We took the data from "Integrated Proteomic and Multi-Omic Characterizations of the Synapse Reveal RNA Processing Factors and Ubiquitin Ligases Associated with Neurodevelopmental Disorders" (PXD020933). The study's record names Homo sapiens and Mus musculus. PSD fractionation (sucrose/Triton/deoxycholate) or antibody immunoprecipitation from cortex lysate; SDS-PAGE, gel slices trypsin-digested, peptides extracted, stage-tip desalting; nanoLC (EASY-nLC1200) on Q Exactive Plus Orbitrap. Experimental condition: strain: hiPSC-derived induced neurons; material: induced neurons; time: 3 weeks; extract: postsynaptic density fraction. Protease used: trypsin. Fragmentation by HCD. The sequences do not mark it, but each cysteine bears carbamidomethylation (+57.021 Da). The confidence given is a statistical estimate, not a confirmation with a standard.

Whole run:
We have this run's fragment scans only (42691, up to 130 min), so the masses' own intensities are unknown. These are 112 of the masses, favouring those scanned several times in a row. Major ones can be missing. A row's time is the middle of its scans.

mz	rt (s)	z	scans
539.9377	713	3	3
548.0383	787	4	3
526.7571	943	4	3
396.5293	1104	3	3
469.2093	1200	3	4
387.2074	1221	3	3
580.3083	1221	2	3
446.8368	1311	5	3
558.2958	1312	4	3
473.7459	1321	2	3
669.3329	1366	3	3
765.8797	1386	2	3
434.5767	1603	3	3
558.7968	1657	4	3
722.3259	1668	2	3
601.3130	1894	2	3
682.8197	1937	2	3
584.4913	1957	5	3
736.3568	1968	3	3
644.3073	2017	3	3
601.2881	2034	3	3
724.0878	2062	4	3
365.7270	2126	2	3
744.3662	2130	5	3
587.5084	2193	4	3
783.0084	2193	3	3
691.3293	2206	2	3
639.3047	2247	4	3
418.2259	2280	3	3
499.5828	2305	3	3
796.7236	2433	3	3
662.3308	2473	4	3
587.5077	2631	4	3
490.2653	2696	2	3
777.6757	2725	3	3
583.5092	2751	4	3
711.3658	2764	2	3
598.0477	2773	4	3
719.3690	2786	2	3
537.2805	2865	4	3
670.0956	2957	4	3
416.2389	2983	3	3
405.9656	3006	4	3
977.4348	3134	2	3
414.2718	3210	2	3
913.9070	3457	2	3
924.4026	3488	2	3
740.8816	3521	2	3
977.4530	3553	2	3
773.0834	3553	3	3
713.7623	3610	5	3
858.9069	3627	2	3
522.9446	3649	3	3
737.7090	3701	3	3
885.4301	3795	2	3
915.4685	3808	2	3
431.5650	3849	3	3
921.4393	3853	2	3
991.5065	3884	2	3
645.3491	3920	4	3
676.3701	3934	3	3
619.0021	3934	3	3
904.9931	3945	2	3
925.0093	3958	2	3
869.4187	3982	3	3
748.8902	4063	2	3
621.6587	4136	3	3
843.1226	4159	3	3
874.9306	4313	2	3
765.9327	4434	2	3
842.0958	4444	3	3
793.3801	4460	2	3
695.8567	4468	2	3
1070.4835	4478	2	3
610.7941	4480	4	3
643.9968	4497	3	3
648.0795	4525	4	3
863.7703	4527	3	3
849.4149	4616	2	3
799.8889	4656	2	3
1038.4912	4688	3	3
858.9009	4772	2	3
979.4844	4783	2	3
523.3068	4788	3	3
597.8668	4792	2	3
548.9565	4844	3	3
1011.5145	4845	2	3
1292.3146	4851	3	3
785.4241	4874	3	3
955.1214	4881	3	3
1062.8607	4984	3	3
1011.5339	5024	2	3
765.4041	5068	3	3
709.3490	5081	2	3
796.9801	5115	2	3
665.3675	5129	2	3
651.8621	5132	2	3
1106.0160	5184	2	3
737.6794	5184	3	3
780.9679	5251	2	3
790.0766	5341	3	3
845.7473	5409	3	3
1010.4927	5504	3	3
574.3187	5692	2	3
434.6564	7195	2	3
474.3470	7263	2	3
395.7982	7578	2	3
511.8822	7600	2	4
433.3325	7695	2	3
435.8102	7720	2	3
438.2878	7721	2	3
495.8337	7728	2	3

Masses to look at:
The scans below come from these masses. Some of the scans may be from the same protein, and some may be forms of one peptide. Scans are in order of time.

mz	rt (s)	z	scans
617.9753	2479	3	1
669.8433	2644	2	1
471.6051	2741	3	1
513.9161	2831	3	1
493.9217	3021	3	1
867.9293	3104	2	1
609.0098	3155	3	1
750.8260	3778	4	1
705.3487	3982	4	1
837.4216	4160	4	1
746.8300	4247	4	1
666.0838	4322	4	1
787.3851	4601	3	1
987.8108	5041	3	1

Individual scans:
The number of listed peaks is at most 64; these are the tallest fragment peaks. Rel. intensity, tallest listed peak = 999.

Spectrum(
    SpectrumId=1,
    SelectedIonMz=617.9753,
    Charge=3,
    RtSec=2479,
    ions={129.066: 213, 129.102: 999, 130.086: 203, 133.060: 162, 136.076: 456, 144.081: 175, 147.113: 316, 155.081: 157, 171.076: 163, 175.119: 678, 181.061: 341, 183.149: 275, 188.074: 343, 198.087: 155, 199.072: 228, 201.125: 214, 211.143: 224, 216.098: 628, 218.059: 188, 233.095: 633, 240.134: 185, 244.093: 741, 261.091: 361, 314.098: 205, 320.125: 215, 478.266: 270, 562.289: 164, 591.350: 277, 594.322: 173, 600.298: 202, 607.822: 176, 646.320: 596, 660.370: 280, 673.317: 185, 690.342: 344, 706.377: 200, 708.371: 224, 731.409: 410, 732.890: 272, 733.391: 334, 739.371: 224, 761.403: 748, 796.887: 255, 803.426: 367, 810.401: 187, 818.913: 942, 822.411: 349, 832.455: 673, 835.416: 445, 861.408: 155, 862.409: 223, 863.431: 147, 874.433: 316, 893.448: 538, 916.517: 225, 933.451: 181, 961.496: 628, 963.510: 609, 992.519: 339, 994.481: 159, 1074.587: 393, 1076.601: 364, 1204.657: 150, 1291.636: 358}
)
First choice: SQDGPYQIKEDITTTR
Assignment confidence: 0.99
Lower-ranked matches: none
From: Receptor-type tyrosine-protein phosphatase S (PTPRS, Q13332)
Peak annotations: imm. Y at 136.076; y1 at 175.119; b2-H2O at 198.087; b2-NH3 at 199.072; b2 at 216.098; b3-NH3 at 314.098; y4 at 478.266; y5 at 591.350; y10-NH3^2 at 594.322; y6 at 706.377; y12^2 at 732.890; y12^2 isotope at 733.391; y13^2 at 761.403; y14-NH3^2 at 810.401; y14^2 at 818.913; y7 at 835.416; y15-NH3^2 at 874.433; y8 at 963.510; y9 at 1076.601; y10 at 1204.657

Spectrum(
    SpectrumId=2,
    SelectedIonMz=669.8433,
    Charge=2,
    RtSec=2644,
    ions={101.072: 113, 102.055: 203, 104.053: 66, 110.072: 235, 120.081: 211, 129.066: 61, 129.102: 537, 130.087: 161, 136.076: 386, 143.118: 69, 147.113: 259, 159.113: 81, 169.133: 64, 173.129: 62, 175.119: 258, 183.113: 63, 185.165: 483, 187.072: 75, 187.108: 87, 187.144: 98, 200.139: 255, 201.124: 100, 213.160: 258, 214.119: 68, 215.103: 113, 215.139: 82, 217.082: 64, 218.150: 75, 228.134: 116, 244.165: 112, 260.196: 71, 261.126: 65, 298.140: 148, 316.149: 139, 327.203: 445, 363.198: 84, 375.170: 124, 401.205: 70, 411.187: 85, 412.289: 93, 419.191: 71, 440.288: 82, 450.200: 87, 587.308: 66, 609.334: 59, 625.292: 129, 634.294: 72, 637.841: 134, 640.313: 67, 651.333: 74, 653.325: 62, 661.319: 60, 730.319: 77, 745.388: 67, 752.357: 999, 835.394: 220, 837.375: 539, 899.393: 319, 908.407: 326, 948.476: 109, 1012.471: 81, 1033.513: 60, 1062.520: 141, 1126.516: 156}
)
First choice: LVNIM(ox)PYESTR
Assignment confidence: 0.99
Lower-ranked matches: none
From: Receptor-type tyrosine-protein phosphatase S (PTPRS, Q13332) (or a close relative)
Peak annotations: imm. E at 102.055; imm. M at 104.053; imm. Y at 136.076; y1 at 175.119; a2 at 185.165; b2 at 213.160; b3 at 327.203; y3 at 363.198; int(NIM(ox)) at 375.170; a4 at 412.289; b4 at 440.288; y7^2 at 450.200; parent-CH4SO^2 at 637.841; y6 at 752.357; y7-CH4SO at 835.394; y7 at 899.393; y8-CH4SO at 948.476; y8 at 1012.471; y9-CH4SO at 1062.520; y9 at 1126.516

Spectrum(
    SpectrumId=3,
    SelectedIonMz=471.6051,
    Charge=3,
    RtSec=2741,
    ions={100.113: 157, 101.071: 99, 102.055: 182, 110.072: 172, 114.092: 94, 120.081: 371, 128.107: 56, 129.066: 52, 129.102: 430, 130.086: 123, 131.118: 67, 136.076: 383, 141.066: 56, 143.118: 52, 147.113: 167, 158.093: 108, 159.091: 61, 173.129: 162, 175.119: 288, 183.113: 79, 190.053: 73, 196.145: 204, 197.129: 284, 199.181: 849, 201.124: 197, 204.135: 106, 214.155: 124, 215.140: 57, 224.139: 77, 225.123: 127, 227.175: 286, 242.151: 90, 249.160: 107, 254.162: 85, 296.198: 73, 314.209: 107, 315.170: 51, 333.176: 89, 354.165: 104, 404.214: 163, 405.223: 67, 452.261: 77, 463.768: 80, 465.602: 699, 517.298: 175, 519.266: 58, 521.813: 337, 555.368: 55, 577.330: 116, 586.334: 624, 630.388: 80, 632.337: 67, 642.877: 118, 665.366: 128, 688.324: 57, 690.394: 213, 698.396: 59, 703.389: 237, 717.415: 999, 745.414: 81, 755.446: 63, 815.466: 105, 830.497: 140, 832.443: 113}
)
First choice: QLEVPRPYIAAR
Assignment confidence: 0.90
Lower-ranked matches: none
From: Receptor-type tyrosine-protein phosphatase S (PTPRS, Q13332)
Peak annotations: a1 at 101.071; imm. E at 102.055; imm. Y at 136.076; y1-NH3 at 158.093; y1 at 175.119; a2 at 214.155; b2-H2O at 224.139; b2-NH3 at 225.123; b2 at 242.151; b3-NH3 at 354.165; y8-NH3^2 at 463.768; parent-H2O^3 at 465.602; y9^2 at 521.813; y10-H2O^2 at 577.330; y10^2 at 586.334; y11^2 at 642.877; y6 at 690.394; int(PRPYIA) at 698.396

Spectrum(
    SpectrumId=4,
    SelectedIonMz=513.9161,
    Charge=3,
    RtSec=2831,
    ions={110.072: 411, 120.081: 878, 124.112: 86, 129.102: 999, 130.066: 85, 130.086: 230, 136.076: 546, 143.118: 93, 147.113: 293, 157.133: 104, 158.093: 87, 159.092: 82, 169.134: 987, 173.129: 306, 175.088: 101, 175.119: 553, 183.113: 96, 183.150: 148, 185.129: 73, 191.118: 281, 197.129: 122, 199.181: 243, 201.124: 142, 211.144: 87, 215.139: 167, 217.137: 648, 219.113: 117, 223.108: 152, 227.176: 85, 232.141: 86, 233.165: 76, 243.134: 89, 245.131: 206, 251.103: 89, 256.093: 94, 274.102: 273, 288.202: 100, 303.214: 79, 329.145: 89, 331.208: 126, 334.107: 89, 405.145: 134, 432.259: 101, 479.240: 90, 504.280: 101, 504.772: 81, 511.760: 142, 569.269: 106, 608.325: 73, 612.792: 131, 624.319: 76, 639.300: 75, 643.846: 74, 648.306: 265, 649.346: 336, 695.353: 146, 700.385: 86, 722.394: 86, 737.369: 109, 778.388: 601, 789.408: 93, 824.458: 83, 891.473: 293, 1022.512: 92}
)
First choice: LMASDMIESCVKR
Assignment confidence: 0.99
Lower-ranked matches: none
From: Calcium-dependent secretion activator 1 (CADPS, Q9ULU8)
Peak annotations: y1-NH3 at 158.093; y1 at 175.119; a2 at 217.137; b2 at 245.131; int(ASD-H2O) at 256.093; int(ASD) at 274.102; y2 at 303.214; int(SDM) at 334.107; int(MASD) at 405.145; y8^2 at 511.760; y9^2 at 569.269; y10^2 at 612.792; y11-H2O^2 at 639.300; y11^2 at 648.306; y5 at 649.346; y6 at 778.388; y7 at 891.473; y8 at 1022.512

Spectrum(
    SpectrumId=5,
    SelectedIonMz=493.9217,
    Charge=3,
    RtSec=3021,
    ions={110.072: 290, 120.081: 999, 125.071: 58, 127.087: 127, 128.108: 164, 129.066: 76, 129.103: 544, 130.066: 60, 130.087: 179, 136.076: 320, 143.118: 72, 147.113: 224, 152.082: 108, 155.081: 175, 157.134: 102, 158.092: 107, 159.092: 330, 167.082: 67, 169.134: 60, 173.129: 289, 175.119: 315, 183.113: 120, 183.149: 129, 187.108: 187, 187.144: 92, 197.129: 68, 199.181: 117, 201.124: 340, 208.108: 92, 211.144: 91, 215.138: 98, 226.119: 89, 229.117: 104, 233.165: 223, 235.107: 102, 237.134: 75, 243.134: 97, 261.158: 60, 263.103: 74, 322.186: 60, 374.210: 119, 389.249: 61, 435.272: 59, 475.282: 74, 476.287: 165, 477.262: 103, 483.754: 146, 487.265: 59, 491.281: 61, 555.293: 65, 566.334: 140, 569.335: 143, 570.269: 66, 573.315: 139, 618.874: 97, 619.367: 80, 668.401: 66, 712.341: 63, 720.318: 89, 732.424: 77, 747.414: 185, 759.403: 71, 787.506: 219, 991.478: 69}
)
First choice: LDFIEDPNFKNK
Assignment confidence: 0.99
Lower-ranked matches: none
From: Voltage-dependent calcium channel subunit alpha-2/delta-2 (CACNA2D2, Q9NY47)
Peak annotations: imm. F at 120.081; y1-H2O at 129.103; y1-NH3 at 130.087; y1 at 147.113; a2 at 201.124; b2 at 229.117; y2 at 261.158; y6^2 at 374.210; y3 at 389.249; int(PNFK) at 487.265; y6 at 747.414; y8 at 991.478

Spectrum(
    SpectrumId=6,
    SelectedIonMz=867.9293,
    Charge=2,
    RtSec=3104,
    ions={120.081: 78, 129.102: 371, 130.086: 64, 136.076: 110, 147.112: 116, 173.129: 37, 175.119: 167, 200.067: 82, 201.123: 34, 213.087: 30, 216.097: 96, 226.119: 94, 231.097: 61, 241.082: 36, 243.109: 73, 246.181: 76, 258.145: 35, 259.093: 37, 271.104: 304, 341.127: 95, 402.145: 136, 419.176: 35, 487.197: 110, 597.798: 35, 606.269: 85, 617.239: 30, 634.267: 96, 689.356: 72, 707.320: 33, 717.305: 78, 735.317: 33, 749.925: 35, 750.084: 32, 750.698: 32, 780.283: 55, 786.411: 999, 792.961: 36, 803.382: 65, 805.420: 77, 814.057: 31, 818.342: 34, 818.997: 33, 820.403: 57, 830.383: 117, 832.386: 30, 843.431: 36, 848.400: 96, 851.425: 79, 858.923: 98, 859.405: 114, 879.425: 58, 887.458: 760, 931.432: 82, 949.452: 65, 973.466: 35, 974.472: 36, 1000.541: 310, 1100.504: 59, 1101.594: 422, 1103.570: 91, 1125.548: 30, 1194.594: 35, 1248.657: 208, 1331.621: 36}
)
First choice: CKSQ(-nh3)FTITPGSEQIR
Assignment confidence: 0.40
Lower-ranked matches: KCSQ(-nh3)FTITPGSEQIR (confidence 0.05)
From: Aconitate hydratase, mitochondrial (ACO2, Q99798), if the peptide is right
Peak annotations (best match): imm. F at 120.081; y1 at 175.119; b4 at 487.197; a5 at 606.269; b5-NH3 at 617.239; b5 at 634.267; y6 at 689.356; a6 at 707.320; b6-H2O at 717.305; b6 at 735.317; y7 at 786.411; a7 at 820.403; b7-H2O at 830.383; b7 at 848.400; parent-H2O^2 at 858.923; parent-NH3^2 at 859.405; y8 at 887.458; b8-H2O at 931.432; b8 at 949.452; y9 at 1000.541; y10 at 1101.594; y11 at 1248.657

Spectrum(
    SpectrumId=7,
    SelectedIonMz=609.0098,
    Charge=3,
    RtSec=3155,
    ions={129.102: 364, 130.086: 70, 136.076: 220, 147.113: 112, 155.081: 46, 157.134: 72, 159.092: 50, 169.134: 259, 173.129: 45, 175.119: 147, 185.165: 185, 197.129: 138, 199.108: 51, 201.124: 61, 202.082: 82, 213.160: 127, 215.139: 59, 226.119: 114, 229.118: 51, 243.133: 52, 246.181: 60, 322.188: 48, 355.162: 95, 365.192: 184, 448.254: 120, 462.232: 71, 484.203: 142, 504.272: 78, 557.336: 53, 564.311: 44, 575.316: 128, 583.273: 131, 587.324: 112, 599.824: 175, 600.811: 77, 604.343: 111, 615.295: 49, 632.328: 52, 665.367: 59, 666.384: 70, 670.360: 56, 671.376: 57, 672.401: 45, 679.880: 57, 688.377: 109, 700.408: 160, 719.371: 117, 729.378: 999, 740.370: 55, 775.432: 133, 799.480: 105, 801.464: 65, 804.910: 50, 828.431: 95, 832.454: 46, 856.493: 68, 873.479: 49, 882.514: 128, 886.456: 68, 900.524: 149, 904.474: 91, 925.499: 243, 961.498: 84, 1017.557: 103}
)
First choice: VLMKDIVTPVPQEEVK
Assignment confidence: 0.99
Lower-ranked matches: none
From: Calcium-dependent secretion activator 1 (CADPS, Q9ULU8)
Peak annotations: y1-H2O at 129.102; y1-NH3 at 130.086; y1 at 147.113; a2 at 185.165; b2 at 213.160; y2 at 246.181; int(PQE) at 355.162; y6^2 at 365.192; int(PQEE) at 484.203; y4 at 504.272; int(PQEEV) at 583.273; b5 at 587.324; y5-NH3 at 615.295; y5 at 632.328; b6 at 700.408; y6 at 729.378; b7 at 799.480; b8-H2O at 882.514; b8 at 900.524; y8 at 925.499
Likely also present: NSEELYKEIDGVATTR/3 at m/z 608.97, with y1 at 175.119; b2 at 202.082; y4 at 448.254; y6 at 604.343; y7 at 719.371; y8 at 832.454; y9 at 961.498

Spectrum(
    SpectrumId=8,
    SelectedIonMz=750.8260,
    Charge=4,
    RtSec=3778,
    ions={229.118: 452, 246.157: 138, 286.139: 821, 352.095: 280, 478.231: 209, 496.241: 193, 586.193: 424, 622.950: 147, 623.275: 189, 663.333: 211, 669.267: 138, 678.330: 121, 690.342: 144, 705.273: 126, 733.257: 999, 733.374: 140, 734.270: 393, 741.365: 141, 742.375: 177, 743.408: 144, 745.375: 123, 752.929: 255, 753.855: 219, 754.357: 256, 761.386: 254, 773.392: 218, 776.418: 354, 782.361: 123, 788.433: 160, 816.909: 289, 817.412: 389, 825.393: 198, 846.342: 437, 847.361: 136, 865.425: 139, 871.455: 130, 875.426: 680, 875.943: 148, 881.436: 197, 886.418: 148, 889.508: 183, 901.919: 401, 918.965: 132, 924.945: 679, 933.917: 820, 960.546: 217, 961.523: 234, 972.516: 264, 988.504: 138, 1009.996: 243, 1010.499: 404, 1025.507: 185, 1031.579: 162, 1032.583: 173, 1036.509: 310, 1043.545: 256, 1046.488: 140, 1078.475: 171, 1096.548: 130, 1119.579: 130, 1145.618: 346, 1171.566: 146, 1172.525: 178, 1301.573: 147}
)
First choice: HGM(ox)DEFISSNPCNFDHASLFEM(ox)VQR
Assignment confidence: 0.90
Lower-ranked matches: none
From: Calcium-dependent secretion activator 1 (CADPS, Q9ULU8)
Peak annotations: b5 at 586.193; y15^3 at 622.950; b6-CH4SO at 669.267; y5 at 678.330; b6 at 733.257; y6 at 825.393; b7 at 846.342; y15-CH4SO^2 at 901.919; y15^2 at 933.917; y8 at 1025.507; y9 at 1096.548

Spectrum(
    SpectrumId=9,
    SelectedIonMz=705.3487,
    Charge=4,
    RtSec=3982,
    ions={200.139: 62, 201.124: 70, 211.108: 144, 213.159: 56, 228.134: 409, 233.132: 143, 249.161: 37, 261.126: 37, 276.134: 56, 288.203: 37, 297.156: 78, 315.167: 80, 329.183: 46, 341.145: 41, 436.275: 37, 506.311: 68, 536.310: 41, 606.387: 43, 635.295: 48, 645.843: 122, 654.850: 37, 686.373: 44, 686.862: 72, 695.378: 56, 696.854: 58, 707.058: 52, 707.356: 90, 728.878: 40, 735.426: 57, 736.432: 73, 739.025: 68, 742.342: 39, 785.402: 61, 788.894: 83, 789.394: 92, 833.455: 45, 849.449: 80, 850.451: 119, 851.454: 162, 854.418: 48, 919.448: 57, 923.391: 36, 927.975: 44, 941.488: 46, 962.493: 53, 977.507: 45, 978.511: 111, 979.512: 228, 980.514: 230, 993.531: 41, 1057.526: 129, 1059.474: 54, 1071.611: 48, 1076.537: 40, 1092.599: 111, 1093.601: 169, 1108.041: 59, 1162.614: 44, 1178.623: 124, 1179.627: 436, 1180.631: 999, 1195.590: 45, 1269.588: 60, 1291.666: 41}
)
First choice: INFQTPGM(ox)LSHPPIPIADMAEHTER
Assignment confidence: 0.60
Lower-ranked matches: none
From: a variant or close relative of Receptor-type tyrosine-protein phosphatase S (PTPRS, Q13332), if the peptide is right
Peak annotations: a2 at 200.139; b2-NH3 at 211.108; b2 at 228.134; y11^2 at 635.295; y20^3 at 739.025; y6 at 742.342; y14^2 at 788.894; y14^2 isotope at 789.394; y20^2 at 1108.041; y11 at 1269.588

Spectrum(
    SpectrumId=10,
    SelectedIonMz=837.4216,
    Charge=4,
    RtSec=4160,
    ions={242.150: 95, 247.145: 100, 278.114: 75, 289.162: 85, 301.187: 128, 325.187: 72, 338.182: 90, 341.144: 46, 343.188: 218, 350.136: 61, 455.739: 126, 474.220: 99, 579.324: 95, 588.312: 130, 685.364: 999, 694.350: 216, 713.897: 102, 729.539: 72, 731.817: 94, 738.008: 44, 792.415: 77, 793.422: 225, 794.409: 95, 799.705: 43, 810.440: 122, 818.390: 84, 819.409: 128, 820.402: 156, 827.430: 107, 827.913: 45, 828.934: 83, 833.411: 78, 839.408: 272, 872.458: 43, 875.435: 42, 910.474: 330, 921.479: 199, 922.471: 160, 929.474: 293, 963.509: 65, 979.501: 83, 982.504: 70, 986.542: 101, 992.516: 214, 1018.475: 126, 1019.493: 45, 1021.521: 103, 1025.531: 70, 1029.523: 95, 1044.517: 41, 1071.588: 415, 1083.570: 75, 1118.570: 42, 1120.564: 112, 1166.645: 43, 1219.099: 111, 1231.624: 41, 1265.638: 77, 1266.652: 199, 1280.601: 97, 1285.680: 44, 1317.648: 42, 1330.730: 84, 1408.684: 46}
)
First choice: EKKAEPQELLQLDGYTVDYTDPQPGLEGGR
Assignment confidence: 0.90
Lower-ranked matches: none
From: Calcium-dependent secretion activator 1 (CADPS, Q9ULU8)
Peak annotations: y3 at 289.162; int(DPQ) at 341.144; y7^2 at 343.188; y9^2 at 455.739; y6 at 588.312; y7 at 685.364; b7-H2O at 793.422; b7-NH3 at 794.409; y9 at 910.474; b16^2 at 922.471; b17-NH3^2 at 963.509; y19-NH3^2 at 1018.475; b18^2 at 1029.523; b10 at 1166.645; b21^2 at 1219.099; b25^2 at 1408.684

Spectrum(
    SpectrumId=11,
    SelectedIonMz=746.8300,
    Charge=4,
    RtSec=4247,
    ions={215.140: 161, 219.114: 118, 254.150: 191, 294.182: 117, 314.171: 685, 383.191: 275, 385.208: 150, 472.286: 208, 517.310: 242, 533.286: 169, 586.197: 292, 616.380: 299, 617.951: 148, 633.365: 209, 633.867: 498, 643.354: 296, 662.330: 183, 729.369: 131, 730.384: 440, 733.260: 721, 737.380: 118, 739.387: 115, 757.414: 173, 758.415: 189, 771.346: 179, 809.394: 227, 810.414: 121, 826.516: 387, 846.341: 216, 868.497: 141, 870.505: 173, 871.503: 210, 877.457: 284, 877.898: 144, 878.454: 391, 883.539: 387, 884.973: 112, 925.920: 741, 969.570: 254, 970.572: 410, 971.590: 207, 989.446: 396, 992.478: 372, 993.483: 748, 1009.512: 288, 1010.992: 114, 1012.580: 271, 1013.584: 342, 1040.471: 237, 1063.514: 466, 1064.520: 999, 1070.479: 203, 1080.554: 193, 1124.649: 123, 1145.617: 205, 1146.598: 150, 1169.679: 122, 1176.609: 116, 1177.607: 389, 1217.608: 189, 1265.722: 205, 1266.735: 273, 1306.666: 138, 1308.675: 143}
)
Relative to scan 8, the neutral mass is about 15.98 Da lighter. The peaks in common include scan 8's b5, b6 and b7. Shifted by that mass, divided by the ion's charge: that scan's y6 to 809.394, y8 to 1009.512, y9 to 1080.554, y15^2 to 925.920.
First choice: HGM(ox)DEFISSNPCNFDHASLFEMVQR
Assignment confidence: 0.90
Lower-ranked matches: none
From: Calcium-dependent secretion activator 1 (CADPS, Q9ULU8)
Peak annotations: y4 at 533.286; b5 at 586.197; y5 at 662.330; b6 at 733.260; y6 at 809.394; b7 at 846.341; y15^2 at 925.920; y8-NH3 at 992.478; y8 at 1009.512; y9-NH3 at 1063.514; y9 at 1080.554; y10 at 1217.608

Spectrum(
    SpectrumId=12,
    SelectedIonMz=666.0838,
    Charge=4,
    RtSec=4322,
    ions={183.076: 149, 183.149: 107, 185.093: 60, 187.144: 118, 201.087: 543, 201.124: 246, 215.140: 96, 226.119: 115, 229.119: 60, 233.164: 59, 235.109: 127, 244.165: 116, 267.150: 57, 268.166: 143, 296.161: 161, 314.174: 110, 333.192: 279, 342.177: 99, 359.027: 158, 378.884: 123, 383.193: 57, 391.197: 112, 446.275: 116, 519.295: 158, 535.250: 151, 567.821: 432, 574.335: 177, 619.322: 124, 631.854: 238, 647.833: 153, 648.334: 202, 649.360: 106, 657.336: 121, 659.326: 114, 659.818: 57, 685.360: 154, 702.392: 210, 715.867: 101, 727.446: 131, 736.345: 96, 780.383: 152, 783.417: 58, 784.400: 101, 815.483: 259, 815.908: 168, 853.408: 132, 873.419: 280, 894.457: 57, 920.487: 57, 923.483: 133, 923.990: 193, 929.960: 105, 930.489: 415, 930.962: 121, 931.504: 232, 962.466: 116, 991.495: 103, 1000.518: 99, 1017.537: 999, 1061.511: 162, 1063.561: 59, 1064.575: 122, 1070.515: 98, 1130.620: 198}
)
First choice: EPVTLDFLDAELEDENKEEIRR at M+1
Assignment confidence: 0.90
Lower-ranked matches: none
From: Voltage-dependent calcium channel subunit alpha-2/delta-2 (CACNA2D2, Q9NY47)
Peak annotations: y10^2 at 659.326; y5-NH3 at 685.360; y5 at 702.392; y11^2 at 715.867; y12^2 at 780.383; b7-H2O at 784.400; y13^2 at 815.908; y14^2 at 873.419; y15^2 at 929.960

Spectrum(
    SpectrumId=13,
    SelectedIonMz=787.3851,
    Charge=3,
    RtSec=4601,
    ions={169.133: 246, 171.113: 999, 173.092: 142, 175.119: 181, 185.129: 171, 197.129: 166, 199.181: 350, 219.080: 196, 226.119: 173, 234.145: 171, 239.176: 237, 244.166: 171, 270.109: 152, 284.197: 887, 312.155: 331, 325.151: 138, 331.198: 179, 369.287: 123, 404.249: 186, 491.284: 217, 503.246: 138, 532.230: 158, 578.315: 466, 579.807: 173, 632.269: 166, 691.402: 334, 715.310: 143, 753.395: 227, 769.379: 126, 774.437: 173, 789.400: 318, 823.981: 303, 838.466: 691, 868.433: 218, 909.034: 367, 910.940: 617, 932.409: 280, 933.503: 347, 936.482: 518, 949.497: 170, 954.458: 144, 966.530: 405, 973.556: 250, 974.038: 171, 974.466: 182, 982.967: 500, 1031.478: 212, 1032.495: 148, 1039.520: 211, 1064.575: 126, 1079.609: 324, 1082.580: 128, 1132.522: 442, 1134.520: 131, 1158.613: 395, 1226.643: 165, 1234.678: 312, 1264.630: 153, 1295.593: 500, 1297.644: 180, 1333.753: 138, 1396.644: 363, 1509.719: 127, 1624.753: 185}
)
First choice: VAM(ox)QDATAQMAM(ox)LQFISSGLSK
Assignment confidence: 0.98
Lower-ranked matches: none
From: Aconitate hydratase, mitochondrial (ACO2, Q99798)
Peak annotations: b2 at 171.113; y2 at 234.145; y4 at 404.249; y5 at 491.284; y6 at 578.315; b6 at 632.269; y7 at 691.402; b7-H2O at 715.310; y8 at 838.466; b9 at 932.409; y9-NH3 at 949.497; y9 at 966.530; y10 at 1079.609; y11 at 1226.643
Likely also present: VALIGSPVDLTYTYDHLGDSPK/3 at m/z 787.74, with y2 at 244.166; b3 at 284.197; y3 at 331.198; y5 at 503.246; y9 at 1031.478; y10 at 1132.522; y11 at 1295.593; y12 at 1396.644; y13 at 1509.719; y14 at 1624.753

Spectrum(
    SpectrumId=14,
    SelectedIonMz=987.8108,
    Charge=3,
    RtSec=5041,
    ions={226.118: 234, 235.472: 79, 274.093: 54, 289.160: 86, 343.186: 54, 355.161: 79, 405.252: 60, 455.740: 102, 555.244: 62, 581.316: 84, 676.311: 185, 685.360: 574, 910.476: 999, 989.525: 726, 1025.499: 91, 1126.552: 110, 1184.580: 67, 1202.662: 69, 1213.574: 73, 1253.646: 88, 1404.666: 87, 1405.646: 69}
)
Compared with scan 10, the neutral mass is about 385.25 Da lighter. Recurring here: scan 10's y3, y7, y7^2, y9 and y9^2.
First choice: AEPQELLQLDGYTVDYTDPQPGLEGGR
Assignment confidence: 0.90
Lower-ranked matches: none
From: Calcium-dependent secretion activator 1 (CADPS, Q9ULU8)
Peak annotations: int(PQ) at 226.118; y3 at 289.160; y7^2 at 343.186; int(EPQ) at 355.161; y9^2 at 455.740; b5 at 555.244; y7 at 685.360; y9 at 910.476; y10 at 1025.499; y11 at 1126.552; y13 at 1404.666

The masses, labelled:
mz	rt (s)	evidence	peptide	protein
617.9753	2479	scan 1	SQDGPYQIKEDITTTR	PTPRS
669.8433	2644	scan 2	LVNIM(ox)PYESTR	PTPRS (or a close relative)
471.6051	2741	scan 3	QLEVPRPYIAAR	PTPRS
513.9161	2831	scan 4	LMASDMIESCVKR	CADPS
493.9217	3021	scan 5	LDFIEDPNFKNK	CACNA2D2
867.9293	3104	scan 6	CKSQ(-nh3)FTITPGSEQIR (only a guess)	ACO2, if the peptide is right
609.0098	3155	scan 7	VLMKDIVTPVPQEEVK	CADPS
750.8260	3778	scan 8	HGM(ox)DEFISSNPCNFDHASLFEM(ox)VQR	CADPS
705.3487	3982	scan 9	INFQTPGM(ox)LSHPPIPIADMAEHTER (uncertain)	a variant or close relative of PTPRS, if the peptide is right
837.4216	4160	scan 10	EKKAEPQELLQLDGYTVDYTDPQPGLEGGR	CADPS
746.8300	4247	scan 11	HGM(ox)DEFISSNPCNFDHASLFEMVQR	CADPS
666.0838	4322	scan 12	EPVTLDFLDAELEDENKEEIRR at M+1	CACNA2D2
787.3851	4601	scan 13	VAM(ox)QDATAQMAM(ox)LQFISSGLSK	ACO2
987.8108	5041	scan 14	AEPQELLQLDGYTVDYTDPQPGLEGGR	CADPS

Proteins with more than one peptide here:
- Scans 1, 2 and 3: 3 peptides of Receptor-type tyrosine-protein phosphatase S (PTPRS, Q13332). These scans cover residues 371-386, 1201-1212 and 1711-1721 of its 1948 residues. 1 of the peptides could also come from a close relative. Scan 9 may belong here too.
- Scans 4, 7, 8, 10, 11 and 14: 5 peptides of Calcium-dependent secretion activator 1 (CADPS, Q9ULU8). These scans cover residues 561-590, 663-687, 820-835 and 1098-1110 of its 1353 residues.
- Scans 5 and 12: 2 peptides of Voltage-dependent calcium channel subunit alpha-2/delta-2 (CACNA2D2, Q9NY47). These scans cover residues 189-200 and 573-594 of its 1150 residues.